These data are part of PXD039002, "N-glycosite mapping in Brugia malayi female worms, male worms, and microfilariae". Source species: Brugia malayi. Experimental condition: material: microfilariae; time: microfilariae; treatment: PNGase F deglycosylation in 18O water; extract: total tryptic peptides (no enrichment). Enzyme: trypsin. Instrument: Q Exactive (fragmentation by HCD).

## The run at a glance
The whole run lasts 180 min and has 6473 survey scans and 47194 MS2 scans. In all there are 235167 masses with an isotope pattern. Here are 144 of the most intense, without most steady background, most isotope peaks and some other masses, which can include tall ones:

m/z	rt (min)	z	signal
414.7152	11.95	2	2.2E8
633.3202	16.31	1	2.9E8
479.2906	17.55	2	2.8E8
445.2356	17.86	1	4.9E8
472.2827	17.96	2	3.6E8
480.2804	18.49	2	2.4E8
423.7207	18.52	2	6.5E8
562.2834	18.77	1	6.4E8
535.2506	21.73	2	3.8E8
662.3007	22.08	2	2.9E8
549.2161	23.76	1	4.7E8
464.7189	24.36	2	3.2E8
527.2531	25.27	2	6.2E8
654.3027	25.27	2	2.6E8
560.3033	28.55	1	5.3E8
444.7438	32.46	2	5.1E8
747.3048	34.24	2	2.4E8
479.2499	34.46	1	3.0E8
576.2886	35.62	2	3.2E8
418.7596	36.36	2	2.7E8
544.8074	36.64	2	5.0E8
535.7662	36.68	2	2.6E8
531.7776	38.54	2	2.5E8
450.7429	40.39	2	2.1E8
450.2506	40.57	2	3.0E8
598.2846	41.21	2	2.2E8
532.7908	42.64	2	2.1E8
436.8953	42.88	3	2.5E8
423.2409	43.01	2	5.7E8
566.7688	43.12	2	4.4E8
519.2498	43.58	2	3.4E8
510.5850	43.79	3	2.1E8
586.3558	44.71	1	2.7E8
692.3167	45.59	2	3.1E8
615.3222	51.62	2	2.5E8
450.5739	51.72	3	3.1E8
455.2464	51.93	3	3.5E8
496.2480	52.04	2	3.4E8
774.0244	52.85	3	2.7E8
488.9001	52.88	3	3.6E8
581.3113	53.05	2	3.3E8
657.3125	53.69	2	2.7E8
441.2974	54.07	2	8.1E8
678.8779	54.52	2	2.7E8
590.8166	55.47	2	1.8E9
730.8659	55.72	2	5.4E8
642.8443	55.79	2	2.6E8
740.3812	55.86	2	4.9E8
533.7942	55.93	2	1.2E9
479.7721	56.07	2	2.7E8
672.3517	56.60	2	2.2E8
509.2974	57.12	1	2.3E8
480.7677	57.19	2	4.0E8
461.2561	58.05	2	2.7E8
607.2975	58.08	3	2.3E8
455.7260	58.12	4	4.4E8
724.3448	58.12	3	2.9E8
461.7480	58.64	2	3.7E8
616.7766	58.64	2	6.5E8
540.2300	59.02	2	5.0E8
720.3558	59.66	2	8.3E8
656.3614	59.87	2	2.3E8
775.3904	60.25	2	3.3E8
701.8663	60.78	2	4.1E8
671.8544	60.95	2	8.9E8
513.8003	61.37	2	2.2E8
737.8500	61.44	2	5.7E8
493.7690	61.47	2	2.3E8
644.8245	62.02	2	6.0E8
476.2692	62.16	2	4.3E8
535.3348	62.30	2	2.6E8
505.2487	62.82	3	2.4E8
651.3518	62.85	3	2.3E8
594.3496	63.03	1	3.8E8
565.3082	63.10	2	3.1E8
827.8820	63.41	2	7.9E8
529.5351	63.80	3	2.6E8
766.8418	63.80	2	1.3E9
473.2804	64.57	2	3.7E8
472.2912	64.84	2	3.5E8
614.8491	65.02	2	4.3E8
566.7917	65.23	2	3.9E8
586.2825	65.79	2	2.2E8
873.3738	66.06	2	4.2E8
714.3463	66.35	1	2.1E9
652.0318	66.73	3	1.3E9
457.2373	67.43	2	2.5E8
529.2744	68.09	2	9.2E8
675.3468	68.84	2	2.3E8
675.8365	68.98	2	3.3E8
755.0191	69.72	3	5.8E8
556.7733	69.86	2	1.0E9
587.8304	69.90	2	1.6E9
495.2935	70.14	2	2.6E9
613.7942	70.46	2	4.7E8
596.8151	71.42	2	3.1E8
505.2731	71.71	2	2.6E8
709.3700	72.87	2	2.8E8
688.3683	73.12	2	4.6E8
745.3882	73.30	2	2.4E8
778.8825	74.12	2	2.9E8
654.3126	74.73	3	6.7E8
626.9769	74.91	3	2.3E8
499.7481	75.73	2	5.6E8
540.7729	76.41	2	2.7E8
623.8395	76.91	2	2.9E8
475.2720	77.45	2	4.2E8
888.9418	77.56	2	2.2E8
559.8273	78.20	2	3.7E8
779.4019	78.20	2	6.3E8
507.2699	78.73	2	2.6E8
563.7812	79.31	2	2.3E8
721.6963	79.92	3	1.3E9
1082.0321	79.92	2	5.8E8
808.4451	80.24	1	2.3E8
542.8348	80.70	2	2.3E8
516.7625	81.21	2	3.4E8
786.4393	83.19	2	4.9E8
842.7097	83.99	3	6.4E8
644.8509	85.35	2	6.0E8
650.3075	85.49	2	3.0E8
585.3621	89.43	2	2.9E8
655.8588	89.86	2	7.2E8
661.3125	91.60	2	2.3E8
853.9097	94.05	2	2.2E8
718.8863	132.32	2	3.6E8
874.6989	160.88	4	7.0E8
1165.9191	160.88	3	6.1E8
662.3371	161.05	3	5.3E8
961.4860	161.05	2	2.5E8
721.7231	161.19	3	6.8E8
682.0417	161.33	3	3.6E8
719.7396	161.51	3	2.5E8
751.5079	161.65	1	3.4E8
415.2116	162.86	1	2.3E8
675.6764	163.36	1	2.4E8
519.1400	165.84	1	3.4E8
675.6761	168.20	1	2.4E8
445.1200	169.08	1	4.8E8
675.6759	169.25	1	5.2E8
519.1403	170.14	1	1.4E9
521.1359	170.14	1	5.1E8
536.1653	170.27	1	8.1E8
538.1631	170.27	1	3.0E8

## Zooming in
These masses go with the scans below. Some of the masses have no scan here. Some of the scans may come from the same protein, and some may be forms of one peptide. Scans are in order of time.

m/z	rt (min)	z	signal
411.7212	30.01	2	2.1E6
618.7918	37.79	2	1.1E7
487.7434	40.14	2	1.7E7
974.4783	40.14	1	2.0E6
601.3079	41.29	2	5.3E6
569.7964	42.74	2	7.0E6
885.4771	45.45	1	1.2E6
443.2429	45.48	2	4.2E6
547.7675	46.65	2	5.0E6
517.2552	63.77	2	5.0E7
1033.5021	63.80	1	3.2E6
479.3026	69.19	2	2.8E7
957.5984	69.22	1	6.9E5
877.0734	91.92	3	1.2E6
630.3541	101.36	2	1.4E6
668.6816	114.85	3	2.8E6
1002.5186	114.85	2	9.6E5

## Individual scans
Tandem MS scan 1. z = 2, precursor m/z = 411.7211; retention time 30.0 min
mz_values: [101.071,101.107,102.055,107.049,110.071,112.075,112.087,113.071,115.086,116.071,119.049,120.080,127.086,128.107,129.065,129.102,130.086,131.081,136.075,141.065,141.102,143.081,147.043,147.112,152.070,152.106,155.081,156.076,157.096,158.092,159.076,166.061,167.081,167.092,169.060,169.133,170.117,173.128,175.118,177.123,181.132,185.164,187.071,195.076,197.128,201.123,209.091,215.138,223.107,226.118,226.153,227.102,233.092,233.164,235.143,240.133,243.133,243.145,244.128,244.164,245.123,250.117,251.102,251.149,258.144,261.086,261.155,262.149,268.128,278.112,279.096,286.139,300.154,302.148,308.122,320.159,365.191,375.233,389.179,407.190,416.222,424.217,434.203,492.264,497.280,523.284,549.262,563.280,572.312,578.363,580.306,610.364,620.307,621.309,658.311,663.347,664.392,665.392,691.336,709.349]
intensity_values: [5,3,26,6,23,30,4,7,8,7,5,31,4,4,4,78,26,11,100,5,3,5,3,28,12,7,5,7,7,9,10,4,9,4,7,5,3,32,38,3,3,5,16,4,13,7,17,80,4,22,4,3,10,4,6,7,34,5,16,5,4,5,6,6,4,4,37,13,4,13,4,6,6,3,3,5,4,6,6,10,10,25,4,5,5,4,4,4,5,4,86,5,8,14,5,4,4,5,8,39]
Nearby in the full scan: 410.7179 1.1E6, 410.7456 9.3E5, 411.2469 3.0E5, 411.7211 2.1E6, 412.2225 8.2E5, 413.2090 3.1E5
Top candidate: LEGVYNK (confidence 0.99)
Fragment annotation: immonium Y = 136.075, y5 = 580.306, a2 = 215.138, y1-H2O = 129.102, y6 = 709.349, y2 = 261.155, b2 = 243.133, y1 = 147.112, immonium E = 102.055, y1-NH3 = 130.086, y3 = 424.217, y2-NH3 = 244.128, internal-EG = 187.071, internal-YN = 278.112, y4++ = 262.149, internal-EG-CO = 159.076, y3-NH3 = 407.190, y6-H2O = 691.336, internal-GV = 157.096, internal-EG-H2O = 169.060, internal-EGV = 286.139, b3 = 300.154, internal-GVY = 320.159, internal-YN-CO = 250.117, y2-H2O = 243.145, b6-H2O = 658.311, internal-EGV-H2O = 268.128, y5-NH3 = 563.280, internal-GVYN = 434.203, y4 = 523.284, immonium K = 101.107

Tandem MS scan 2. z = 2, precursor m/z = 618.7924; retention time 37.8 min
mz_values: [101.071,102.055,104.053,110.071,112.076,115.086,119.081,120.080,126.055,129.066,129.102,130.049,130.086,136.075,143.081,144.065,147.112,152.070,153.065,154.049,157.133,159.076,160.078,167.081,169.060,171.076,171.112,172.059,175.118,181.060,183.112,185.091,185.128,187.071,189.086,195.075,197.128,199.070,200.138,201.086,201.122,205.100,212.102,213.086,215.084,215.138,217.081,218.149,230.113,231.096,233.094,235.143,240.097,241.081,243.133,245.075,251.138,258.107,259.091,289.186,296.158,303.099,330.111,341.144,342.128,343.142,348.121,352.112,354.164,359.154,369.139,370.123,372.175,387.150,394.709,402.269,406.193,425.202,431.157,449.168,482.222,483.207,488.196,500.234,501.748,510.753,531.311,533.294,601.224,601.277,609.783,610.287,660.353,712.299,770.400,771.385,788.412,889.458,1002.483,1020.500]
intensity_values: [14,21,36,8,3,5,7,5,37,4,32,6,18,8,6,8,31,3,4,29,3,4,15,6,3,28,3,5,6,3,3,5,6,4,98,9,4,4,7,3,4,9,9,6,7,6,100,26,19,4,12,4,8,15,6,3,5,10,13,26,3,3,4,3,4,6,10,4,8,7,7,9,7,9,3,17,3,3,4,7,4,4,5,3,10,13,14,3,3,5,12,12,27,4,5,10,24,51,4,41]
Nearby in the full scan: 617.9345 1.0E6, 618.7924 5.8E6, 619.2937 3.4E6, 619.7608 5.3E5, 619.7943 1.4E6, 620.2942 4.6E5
Top candidate: SEMTQEELAAK (confidence 0.99)
Fragment annotation: b2 = 217.081, a2 = 189.086, y8 = 889.458, y9 = 1020.500, immonium M = 104.053, y1-H2O = 129.102, y1 = 147.112, y6 = 660.353, y2 = 218.149, y3 = 289.186, y7 = 788.412, immonium E = 102.055, internal-TQ = 230.113, y1-NH3 = 130.086, y4 = 402.269, internal-EE-H2O = 241.081, y5 = 531.311, immonium Q = 101.071, y9++ = 510.753, internal-EE = 259.091, internal-MT = 233.094, precursor-H2O++ iso1 = 610.287, precursor-H2O++ = 609.783, y7-NH3 = 771.385, internal-QE = 258.107, y9-H2O++ = 501.748, b3 = 348.121, internal-MT-CO = 205.100, internal-TQ-H2O = 212.102, internal-QEE = 387.150, internal-QE-H2O = 240.097, internal-EEL-H2O = 354.164, internal-TQE = 359.154, internal-MT-H2O = 215.084, internal-QEE-H2O = 369.139, y2-H2O = 200.138, b4 = 449.168, internal-EEL = 372.175, internal-EL = 243.133, internal-LA = 185.128, internal-EL-CO = 215.138, internal-AA = 143.081, internal-TQEE = 488.196, y7-H2O = 770.400, internal-AA-CO = 115.086, b2-H2O = 199.070, b3-H2O = 330.111, y2-NH3 = 201.122, b4-H2O = 431.157, y9-H2O = 1002.483, internal-EE-CO = 231.096, internal-TQE-H2O = 341.144, internal-QEEL = 500.234, y7++ = 394.709, internal-LA-CO = 157.133

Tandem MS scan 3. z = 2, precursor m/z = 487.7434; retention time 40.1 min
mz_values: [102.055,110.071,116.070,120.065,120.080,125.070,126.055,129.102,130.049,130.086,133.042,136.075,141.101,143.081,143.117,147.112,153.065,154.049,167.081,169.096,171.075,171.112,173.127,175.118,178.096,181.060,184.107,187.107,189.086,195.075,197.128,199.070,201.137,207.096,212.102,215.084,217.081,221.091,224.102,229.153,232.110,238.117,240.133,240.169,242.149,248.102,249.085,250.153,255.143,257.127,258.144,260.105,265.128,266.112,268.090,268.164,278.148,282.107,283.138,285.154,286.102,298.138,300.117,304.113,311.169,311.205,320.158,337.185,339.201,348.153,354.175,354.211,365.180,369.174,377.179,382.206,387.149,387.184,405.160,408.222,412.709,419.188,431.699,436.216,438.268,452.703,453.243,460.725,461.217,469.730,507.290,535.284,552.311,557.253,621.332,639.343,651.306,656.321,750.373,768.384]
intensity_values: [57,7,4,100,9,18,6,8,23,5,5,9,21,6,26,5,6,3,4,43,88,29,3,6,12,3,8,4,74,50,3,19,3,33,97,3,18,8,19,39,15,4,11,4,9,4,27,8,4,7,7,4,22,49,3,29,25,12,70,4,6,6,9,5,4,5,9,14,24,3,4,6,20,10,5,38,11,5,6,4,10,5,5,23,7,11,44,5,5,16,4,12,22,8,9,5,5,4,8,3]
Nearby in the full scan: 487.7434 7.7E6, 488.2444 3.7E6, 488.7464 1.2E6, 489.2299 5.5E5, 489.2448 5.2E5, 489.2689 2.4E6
Top candidate: NPAVAVSEST (confidence 0.99)
Fragment annotation: y1 = 120.065, b2 = 212.102, y2-H2O = 189.086, b3 = 283.138, y1-H2O = 102.055, b2-NH3 = 195.075, b3-NH3 = 266.112, b5 = 453.243, internal-PA = 169.096, b4 = 382.206, y2 = 207.096, internal-AV = 171.112, internal-PAV = 268.164, internal-AV-CO = 143.117, internal-PAVA = 339.201, b5-NH3 = 436.216, b3-H2O = 265.128, b6 = 552.311, internal-PA-CO = 141.101, b4-NH3 = 365.180, internal-SE-H2O = 199.070, internal-SE = 217.081, b6-NH3 = 535.284, internal-AVS-H2O = 240.133, internal-AVA = 242.149, b7-H2O = 621.332, b8-H2O = 750.373, a2 = 184.107, internal-PAVAV = 438.268, internal-AVS = 258.144, internal-SES-H2O = 286.102, a4 = 354.211, y4-H2O = 405.160, b7 = 639.343, internal-SES = 304.113, internal-AVSE = 387.184, internal-VS = 187.107, a3 = 255.143, b8 = 768.384

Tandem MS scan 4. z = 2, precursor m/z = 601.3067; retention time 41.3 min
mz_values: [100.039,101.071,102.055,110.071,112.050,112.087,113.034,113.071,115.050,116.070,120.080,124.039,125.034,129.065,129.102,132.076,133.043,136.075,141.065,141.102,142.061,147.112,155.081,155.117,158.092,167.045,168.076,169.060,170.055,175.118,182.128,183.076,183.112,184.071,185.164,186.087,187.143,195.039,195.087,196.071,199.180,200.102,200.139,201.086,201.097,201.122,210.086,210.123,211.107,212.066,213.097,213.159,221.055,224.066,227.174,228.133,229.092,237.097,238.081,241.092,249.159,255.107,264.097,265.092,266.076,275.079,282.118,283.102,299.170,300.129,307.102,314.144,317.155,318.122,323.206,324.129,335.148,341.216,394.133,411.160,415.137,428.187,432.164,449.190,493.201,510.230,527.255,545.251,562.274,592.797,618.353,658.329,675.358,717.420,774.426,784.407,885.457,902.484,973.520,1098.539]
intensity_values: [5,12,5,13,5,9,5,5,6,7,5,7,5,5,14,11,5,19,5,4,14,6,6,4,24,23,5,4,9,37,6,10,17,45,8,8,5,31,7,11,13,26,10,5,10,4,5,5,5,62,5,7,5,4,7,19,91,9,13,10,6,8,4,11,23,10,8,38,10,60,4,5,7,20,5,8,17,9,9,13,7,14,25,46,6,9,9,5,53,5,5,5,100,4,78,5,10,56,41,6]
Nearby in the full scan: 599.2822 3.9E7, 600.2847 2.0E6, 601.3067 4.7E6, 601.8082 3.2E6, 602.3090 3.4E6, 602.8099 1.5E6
Top candidate: NNAQVLINC[Carbamidomethyl]R (confidence 0.99)
Fragment annotation: y5 = 675.358, b2 = 229.092, y6 = 774.426, b2-NH3 = 212.066, b3 = 300.129, y7 = 902.484, y4 = 562.274, y3 = 449.190, y8 = 973.520, b3-NH3 = 283.102, y1 = 175.118, internal-AQ = 200.102, y3-NH3 = 432.164, y1-NH3 = 158.092, y2-NH3 = 318.122, internal-QV = 228.133, y2 = 335.148, b4 = 428.187, b4-NH3 = 411.160, internal-LI-CO = 199.180, immonium Q = 101.071, internal-NC[Carbamidomethyl] = 275.079, y7-NH3 = 885.457, internal-AQV = 299.170, internal-QV-CO = 200.139, a2 = 201.097, b5-NH3 = 510.230, b5 = 527.255, internal-QVL = 341.216, immonium R-NH3 = 112.087, b3-H2O = 282.118, internal-VL-CO = 185.164, internal-NA = 186.087, internal-LI = 227.174, internal-VL = 213.159, y4-NH3 = 545.251, internal-NAQ = 314.144, immonium C(cam) = 133.043, precursor-NH3++ = 592.797, y5-NH3 = 658.329

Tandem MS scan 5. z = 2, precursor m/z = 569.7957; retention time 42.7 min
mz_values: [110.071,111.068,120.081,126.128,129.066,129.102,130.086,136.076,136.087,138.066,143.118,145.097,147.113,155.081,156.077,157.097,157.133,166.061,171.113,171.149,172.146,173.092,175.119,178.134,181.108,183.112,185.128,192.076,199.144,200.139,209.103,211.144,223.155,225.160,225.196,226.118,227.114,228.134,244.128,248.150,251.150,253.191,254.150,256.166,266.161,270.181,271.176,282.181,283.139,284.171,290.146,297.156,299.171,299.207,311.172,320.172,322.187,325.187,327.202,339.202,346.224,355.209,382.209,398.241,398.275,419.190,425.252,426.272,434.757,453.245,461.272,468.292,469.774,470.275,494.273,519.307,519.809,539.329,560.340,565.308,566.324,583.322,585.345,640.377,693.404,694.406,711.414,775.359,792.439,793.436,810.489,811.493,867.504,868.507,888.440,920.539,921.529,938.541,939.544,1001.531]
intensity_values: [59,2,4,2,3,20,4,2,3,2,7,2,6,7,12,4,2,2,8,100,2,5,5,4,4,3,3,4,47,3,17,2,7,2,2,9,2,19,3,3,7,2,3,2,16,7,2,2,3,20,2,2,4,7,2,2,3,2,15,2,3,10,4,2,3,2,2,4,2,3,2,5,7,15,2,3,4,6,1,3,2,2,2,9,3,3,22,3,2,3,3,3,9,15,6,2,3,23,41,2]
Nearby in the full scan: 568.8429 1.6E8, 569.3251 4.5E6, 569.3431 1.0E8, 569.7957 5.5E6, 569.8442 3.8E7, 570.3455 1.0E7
Top candidate: HLIGIADEDR (confidence 0.90)
Fragment annotation: immonium H = 110.071, a2 = 223.155, b2 = 251.150, y8 = 888.440, y1 = 175.119, b3-H2O = 346.224, y7 = 775.359, y3 = 419.190, y9 = 1001.531, y2 = 290.146
Probably co-isolated: VVAGVATALAHK (2+, m/z 568.84): y1 = 147.113, b2 = 199.144, b3 = 270.181, y2 = 284.171, b4 = 327.202, y3 = 355.209, b5 = 426.272, y4 = 468.292, y5 = 539.329, y6 = 640.377, y7 = 711.414, y9 = 867.504, y10 = 938.541

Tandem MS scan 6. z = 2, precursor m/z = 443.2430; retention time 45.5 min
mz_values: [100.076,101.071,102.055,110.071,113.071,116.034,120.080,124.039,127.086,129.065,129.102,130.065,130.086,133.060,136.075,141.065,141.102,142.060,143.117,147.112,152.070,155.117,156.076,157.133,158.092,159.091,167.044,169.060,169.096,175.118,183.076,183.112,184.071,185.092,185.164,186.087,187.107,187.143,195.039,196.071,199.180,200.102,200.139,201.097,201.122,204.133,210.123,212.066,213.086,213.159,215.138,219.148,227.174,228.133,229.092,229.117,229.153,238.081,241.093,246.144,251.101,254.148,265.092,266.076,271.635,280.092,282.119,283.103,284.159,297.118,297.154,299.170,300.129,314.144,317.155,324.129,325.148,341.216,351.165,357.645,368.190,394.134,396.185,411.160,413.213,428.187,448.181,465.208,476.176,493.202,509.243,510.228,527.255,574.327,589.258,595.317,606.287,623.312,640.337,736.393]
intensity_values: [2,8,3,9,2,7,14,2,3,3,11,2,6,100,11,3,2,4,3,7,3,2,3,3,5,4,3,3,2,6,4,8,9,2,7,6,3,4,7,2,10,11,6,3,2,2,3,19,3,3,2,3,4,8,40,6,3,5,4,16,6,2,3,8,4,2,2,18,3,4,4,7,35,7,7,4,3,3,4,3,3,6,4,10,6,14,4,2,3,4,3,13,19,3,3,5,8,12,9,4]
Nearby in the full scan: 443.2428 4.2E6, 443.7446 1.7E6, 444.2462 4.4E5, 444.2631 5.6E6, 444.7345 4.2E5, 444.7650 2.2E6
Relative to scan 4, the neutral mass is about 316.13 Da lighter. Recurring here: scan 4's b2, b3, b4 and b5. Shifted by that mass: that scan's y3 to 133.060 (y1 here), y4 to 246.144 (y2 here).
Top candidate: NNAQVLIN (confidence 0.99)
Fragment annotation: y1 = 133.060, b2 = 229.092, b3 = 300.129, b5 = 527.255, b2-NH3 = 212.066, b3-NH3 = 283.103, y2 = 246.144, b4 = 428.187, b5-NH3 = 510.228, b6-NH3 = 623.312, internal-AQ = 200.102, internal-LI-CO = 199.180, b4-NH3 = 411.160, b6 = 640.337, immonium Q = 101.071, y2-H2O = 228.133, internal-AQV = 299.170, y1-NH3 = 116.034, internal-NAQ = 314.144, internal-VL-CO = 185.164, y2-NH3 = 229.117, internal-NA = 186.087, internal-NAQV = 413.213, internal-NA-CO = 158.092, b7-NH3 = 736.393, internal-LI = 227.174, y3-H2O = 341.216, internal-VL = 213.159, b5-H2O = 509.243, a2 = 201.097, b3-H2O = 282.119

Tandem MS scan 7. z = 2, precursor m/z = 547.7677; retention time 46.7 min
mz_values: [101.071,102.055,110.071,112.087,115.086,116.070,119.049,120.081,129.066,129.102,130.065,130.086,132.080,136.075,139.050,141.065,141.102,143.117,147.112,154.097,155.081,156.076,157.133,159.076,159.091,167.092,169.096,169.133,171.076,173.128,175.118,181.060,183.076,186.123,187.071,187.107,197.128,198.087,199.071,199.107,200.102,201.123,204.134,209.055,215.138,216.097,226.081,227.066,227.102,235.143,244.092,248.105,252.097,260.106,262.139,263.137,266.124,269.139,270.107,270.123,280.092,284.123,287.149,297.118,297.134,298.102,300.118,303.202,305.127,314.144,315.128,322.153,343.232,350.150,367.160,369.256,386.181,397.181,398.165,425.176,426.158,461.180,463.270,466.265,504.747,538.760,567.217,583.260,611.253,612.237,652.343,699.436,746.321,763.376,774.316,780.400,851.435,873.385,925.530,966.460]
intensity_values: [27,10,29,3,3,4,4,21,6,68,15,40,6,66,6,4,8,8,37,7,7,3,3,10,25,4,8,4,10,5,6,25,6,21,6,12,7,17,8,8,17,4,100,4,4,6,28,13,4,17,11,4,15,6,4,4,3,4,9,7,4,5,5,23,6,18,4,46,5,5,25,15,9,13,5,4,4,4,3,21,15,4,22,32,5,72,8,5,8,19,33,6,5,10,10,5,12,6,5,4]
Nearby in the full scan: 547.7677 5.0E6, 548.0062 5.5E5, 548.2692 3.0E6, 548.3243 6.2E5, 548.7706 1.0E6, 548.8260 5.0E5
Top candidate: QDAQWYVGK (confidence 0.99)
Fragment annotation: y2 = 204.134, precursor-H2O++ = 538.760, y1-H2O = 129.102, immonium Y = 136.075, y3 = 303.202, y1-NH3 = 130.086, y1 = 147.112, y5 = 652.343, y4 = 466.265, b2-H2O = 226.081, a1 = 101.071, immonium W = 159.091, b3 = 315.128, b3-H2O = 297.118, b4-H2O = 425.176, y2-H2O = 186.123, b5-NH3 = 612.237, b3-NH3 = 298.102, internal-AQ = 200.102, internal-YV-CO = 235.143, internal-WY-CO = 322.153, b4-NH3 = 426.158, b2-NH3 = 227.066, internal-WY = 350.150, y2-NH3 = 187.107, y7 = 851.435, b2 = 244.092, y6-NH3 = 763.376, b6-H2O = 774.316, internal-DA-CO = 159.076, b5-H2O = 611.253, internal-DA = 187.071, a2 = 216.097, b7-H2O = 873.385, y6 = 780.400, y8 = 966.460, internal-YV = 263.137, internal-AQW = 386.181

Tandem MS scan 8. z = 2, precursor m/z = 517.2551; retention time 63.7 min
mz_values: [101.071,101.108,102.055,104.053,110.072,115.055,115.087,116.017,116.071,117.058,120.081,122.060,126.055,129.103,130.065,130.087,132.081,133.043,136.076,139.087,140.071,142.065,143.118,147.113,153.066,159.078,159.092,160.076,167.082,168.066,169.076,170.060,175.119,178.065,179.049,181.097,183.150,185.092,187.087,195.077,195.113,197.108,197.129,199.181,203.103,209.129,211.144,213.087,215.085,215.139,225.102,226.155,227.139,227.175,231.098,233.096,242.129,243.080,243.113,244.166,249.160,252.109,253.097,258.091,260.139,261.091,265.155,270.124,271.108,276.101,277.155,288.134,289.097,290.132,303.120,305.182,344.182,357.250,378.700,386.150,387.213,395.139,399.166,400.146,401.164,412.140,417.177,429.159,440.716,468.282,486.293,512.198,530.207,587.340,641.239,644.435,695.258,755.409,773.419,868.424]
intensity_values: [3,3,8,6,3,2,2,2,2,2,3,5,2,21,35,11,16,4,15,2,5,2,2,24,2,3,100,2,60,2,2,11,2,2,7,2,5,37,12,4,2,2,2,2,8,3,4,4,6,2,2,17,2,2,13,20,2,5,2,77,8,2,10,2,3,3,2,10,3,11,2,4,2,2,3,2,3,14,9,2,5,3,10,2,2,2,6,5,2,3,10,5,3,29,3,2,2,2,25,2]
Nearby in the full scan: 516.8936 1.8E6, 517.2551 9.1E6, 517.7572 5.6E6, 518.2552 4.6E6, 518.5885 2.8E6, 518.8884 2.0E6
Top candidate: EMWTELPK (confidence 0.99)
Fragment annotation: immonium W = 159.092, y2 = 244.166, y5 = 587.340, y6 = 773.419, y1 = 147.113, y1-H2O = 129.103, a2 = 233.096, y2-H2O = 226.155, y3 = 357.250, internal-TE = 231.098, y1-NH3 = 130.087, y4 = 486.293, internal-WTE-H2O = 399.166, internal-WT-H2O = 270.124, y6-NH3++ = 378.700, internal-TE-CO = 203.103, a1 = 102.055, internal-WTE = 417.177, immonium M = 104.053, y6++ = 387.213, internal-LP-CO = 183.150, b3-H2O = 429.159, b2-H2O = 243.080, internal-TE-H2O = 213.087, internal-WT = 288.134, internal-LP = 211.144, internal-WT-CO = 260.139, b2 = 261.091, y4-H2O = 468.282, b4-H2O = 530.207, internal-TEL = 344.182, immonium K = 101.108, y2-NH3 = 227.139, y6-H2O = 755.409

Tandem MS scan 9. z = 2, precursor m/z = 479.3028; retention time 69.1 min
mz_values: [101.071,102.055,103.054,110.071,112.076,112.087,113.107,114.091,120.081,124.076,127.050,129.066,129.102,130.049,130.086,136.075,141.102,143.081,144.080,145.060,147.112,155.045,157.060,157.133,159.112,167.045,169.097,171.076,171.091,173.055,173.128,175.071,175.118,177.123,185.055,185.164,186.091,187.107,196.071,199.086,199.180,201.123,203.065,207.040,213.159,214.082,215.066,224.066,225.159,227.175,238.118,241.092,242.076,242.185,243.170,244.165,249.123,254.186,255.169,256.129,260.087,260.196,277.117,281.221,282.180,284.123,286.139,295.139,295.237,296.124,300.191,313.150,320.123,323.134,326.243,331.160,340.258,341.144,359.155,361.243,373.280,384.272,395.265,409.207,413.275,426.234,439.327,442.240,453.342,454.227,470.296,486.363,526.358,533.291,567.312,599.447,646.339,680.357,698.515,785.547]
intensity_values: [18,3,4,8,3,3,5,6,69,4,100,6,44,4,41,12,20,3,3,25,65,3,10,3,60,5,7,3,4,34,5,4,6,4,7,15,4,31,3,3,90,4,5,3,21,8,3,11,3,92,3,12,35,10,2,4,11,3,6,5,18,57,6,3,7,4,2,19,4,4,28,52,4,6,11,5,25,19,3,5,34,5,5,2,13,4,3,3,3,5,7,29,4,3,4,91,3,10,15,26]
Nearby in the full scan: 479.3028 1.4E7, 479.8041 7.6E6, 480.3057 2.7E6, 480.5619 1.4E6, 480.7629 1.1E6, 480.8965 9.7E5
Top candidate: GDSVIIILK (confidence 0.99)
Fragment annotation: y5 = 599.447, y1 = 147.112, y2 = 260.196, y1-H2O = 129.102, y1-NH3 = 130.086, b3-H2O = 242.076, b2 = 173.055, y3 = 373.280, y4 = 486.363, internal-SVI = 300.191, y7 = 785.547, internal-III = 340.258, a2 = 145.060, b4-H2O = 341.144, b3 = 260.087, y6 = 698.515, internal-SVII = 413.275, internal-VII = 326.243, y2-H2O = 242.185, precursor-H2O++ = 470.296, internal-SVI-H2O = 282.180, a4 = 331.160, y7-H2O++ = 384.272, b5-H2O = 454.227, b6-H2O = 567.312, internal-IIIL = 453.342, internal-VIII = 439.327, b4 = 359.155, b2-H2O = 155.045, y2-NH3 = 243.170

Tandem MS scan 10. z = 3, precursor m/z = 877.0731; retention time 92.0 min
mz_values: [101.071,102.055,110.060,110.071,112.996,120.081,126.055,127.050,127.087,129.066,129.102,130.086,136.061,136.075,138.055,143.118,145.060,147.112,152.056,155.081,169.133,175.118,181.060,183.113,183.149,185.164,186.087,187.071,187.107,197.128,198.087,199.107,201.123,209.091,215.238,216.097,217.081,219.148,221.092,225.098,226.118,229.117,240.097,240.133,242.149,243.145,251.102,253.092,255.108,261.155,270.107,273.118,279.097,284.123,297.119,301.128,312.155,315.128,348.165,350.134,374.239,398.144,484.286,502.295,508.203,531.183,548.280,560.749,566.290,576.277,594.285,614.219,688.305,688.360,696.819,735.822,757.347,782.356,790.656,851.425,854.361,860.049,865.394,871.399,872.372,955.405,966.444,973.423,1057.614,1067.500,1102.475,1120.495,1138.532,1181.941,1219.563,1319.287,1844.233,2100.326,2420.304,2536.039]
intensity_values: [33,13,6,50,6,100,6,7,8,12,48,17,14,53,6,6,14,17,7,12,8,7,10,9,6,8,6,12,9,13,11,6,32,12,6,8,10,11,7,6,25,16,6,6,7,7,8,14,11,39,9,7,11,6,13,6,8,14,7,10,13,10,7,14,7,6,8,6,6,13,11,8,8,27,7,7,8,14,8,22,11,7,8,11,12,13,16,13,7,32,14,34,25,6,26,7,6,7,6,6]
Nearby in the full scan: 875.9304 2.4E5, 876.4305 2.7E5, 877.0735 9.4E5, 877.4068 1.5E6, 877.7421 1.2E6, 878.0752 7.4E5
Top candidate: EVLDHYDTFVGSQATDYGEQLNK (confidence 0.99)
Fragment annotation: immonium F = 120.081, immonium Y = 136.075, immonium H = 110.071, y1-H2O = 129.102, y2 = 261.155, b9 = 1120.495, immonium Q = 101.071, y9 = 1067.500, a2 = 201.123, y6 = 688.360, b10 = 1219.563, y10 = 1138.532, y7 = 851.425, y1 = 147.112, y1-NH3 = 130.086, y8 = 966.444, b2 = 229.117, internal-GS = 145.060, b9-H2O = 1102.475, internal-DH = 253.092, internal-GEQ = 315.128, y4 = 502.295, b5-H2O = 576.277, b8 = 973.423, internal-GEQ-H2O = 297.119, b8-H2O = 955.405, a1 = 102.055, y3 = 374.239, b7 = 872.372, internal-GE = 187.071, b7-H2O = 854.361, internal-GSQ-H2O = 255.108, internal-YD = 279.097, b5 = 594.285, precursor-NH3+++ = 871.399, internal-SQ-H2O = 198.087, internal-YGE = 350.134, internal-DT = 217.081, internal-YD-CO = 251.102, internal-SQ = 216.097, b6 = 757.347, y4-H2O = 484.286, internal-YG = 221.092, internal-GS-H2O = 127.050, internal-GSQ = 273.118, internal-QL = 242.149, y2-H2O = 243.145, y13-H2O++ = 696.819, b9++ = 560.749, internal-HY = 301.128, a5 = 566.290, internal-DHYD = 531.183, internal-DH-CO = 225.098

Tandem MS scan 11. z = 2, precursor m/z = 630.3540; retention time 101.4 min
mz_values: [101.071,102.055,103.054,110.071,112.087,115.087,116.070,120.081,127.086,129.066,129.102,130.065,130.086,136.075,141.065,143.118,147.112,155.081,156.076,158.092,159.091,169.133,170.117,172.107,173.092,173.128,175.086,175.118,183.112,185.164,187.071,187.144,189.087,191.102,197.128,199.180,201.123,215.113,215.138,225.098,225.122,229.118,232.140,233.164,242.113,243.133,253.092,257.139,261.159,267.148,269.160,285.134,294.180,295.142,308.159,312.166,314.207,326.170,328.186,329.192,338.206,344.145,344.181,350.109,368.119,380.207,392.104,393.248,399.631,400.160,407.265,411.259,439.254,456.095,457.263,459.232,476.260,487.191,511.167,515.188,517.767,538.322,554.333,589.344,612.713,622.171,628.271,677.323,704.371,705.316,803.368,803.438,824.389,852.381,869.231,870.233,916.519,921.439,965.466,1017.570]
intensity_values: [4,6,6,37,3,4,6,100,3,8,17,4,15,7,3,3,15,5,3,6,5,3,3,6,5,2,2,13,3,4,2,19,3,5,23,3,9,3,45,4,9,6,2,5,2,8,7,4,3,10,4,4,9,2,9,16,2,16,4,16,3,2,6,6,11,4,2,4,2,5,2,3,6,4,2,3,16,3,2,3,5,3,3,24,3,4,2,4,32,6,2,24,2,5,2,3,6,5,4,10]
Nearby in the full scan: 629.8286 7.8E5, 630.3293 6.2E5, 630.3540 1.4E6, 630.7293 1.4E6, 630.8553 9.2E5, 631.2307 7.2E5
Top candidate: EITLVDIFPGR (confidence 0.99)
Fragment annotation: immonium F = 120.081, a2 = 215.138, y6 = 704.371, y7 = 803.438, y5 = 589.344, y3 = 329.192, y3-NH3 = 312.166, y4 = 476.260, b3-H2O = 326.170, y1 = 175.118, y9 = 1017.570, internal-DI-CO = 201.123, b2-H2O = 225.122, b2 = 243.133, internal-DI = 229.118, y1-NH3 = 158.092, y8 = 916.519, b4-H2O = 439.254, a1 = 102.055, b3 = 344.181, internal-IF-CO = 233.164, internal-PG = 155.081, internal-LVD = 328.186, y2-NH3 = 215.113, internal-IF = 261.159, immonium R-NH3 = 112.087, internal-PG-CO = 127.086, b5-H2O = 538.322, y4-NH3 = 459.232, internal-TLV = 314.207, y2 = 232.140, b4 = 457.263

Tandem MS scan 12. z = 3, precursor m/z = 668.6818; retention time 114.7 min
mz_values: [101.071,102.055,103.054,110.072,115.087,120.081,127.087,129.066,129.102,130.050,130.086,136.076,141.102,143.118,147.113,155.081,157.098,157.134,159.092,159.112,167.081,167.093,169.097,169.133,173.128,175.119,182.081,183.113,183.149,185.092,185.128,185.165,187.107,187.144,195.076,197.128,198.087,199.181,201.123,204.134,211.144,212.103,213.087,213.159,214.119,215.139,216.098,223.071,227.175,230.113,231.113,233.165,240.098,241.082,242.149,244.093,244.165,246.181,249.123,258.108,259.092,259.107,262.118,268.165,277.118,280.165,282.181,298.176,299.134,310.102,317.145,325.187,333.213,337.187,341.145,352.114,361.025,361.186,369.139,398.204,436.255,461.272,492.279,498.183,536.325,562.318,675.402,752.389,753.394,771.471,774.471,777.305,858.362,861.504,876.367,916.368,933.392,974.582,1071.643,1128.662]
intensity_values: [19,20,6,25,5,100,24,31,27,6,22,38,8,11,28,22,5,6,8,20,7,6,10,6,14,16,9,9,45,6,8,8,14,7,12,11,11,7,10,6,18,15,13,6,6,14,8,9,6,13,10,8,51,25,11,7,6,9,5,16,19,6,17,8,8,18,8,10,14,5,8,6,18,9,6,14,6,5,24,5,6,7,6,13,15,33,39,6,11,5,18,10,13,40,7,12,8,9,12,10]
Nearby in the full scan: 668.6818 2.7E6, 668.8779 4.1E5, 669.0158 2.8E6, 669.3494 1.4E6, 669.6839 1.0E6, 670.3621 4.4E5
Top candidate: EQEEFNVGPLSVLTQSVK (confidence 0.99)
Fragment annotation: immonium F = 120.081, b2-H2O = 240.098, internal-PL-CO = 183.149, y8 = 861.504, y6 = 675.402, y5 = 562.318, y1 = 147.113, y1-H2O = 129.102, b2-NH3 = 241.082, b3-H2O = 369.139, internal-GP-CO = 127.087, internal-GP = 155.081, y1-NH3 = 130.086, internal-SV-CO = 159.112, a1 = 102.055, internal-EE = 259.092, immonium Q = 101.071, y7 = 774.471, internal-PLS-H2O = 280.165, internal-PL = 211.144, y3 = 333.213, internal-FN = 262.118, b2 = 258.108, y10++ = 536.325, internal-LT = 215.139, internal-SV = 187.107, internal-LS-CO = 173.128, internal-TQS-H2O = 299.134, b4-H2O = 498.183, a2 = 230.113, b7-H2O = 858.362, b8-NH3 = 916.368, y10 = 1071.643, internal-LT-H2O = 197.128, internal-QS-H2O = 198.087, internal-LS = 201.123, internal-PLS = 298.176, y11 = 1128.662, b6 = 777.305, internal-SV-H2O = 169.097, y2 = 246.181, internal-LS-H2O = 183.113, y9 = 974.582, internal-TQS = 317.145, internal-VL-CO = 185.165, internal-GPL = 268.165, internal-QS = 216.098, internal-EF = 277.118, b8 = 933.392, internal-LT-CO = 187.144, y4 = 461.272, b7 = 876.367, internal-EF-H2O = 259.107, internal-VL = 213.159, internal-NV = 214.119, internal-EF-CO = 249.123, internal-VG = 157.098, internal-FNV = 361.186

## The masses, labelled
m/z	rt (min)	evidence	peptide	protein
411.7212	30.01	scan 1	LEGVYNK	bma-rpl-33.2
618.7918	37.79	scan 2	SEMTQEELAAK	bma-snr-4
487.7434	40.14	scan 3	NPAVAVSEST	bma-snr-4
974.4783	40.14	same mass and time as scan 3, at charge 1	NPAVAVSEST	bma-snr-4
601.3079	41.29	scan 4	NNAQVLINC[Carbamidomethyl]R	bma-snr-4
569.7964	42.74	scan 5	HLIGIADEDR	Bma-calu-1
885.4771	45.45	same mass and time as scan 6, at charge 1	NNAQVLIN	bma-snr-4
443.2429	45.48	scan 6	NNAQVLIN	bma-snr-4
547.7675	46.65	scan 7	QDAQWYVGK	bma-rpl-33.2
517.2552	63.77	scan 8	EMWTELPK	bma-snr-4
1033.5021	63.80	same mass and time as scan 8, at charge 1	EMWTELPK	bma-snr-4
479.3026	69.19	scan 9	GDSVIIILK	bma-snr-4
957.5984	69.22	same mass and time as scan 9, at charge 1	GDSVIIILK	bma-snr-4
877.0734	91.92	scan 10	EVLDHYDTFVGSQATDYGEQLNK	Bma-calu-1
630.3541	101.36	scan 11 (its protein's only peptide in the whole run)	EITLVDIFPGR	Bma-zyg-12 (rests on one peptide)
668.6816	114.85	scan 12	EQEEFNVGPLSVLTQSVK	bma-snr-4
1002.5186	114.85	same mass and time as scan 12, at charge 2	EQEEFNVGPLSVLTQSVK	bma-snr-4

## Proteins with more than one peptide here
- Scans 1 and 7: 2 peptides of Large ribosomal subunit protein eL33 (bma-rpl-33.2, A0A0J9XS33). These scans cover residues 43-58 of its 123 residues.
- Scans 2, 3, 4, 6, 8, 9 and 12: 7 peptides of Small nuclear ribonucleoprotein Sm D2 (bma-snr-4, A0A0H5SL87). These scans cover residues 9-47, 72-79 and 103-121 of its 121 residues.
- Scans 5 and 10: 2 peptides of Reticulocalbin-3 (Bma-calu-1, A0A4E9ETW3). These scans cover residues 262-271 and 279-301 of its 307 residues.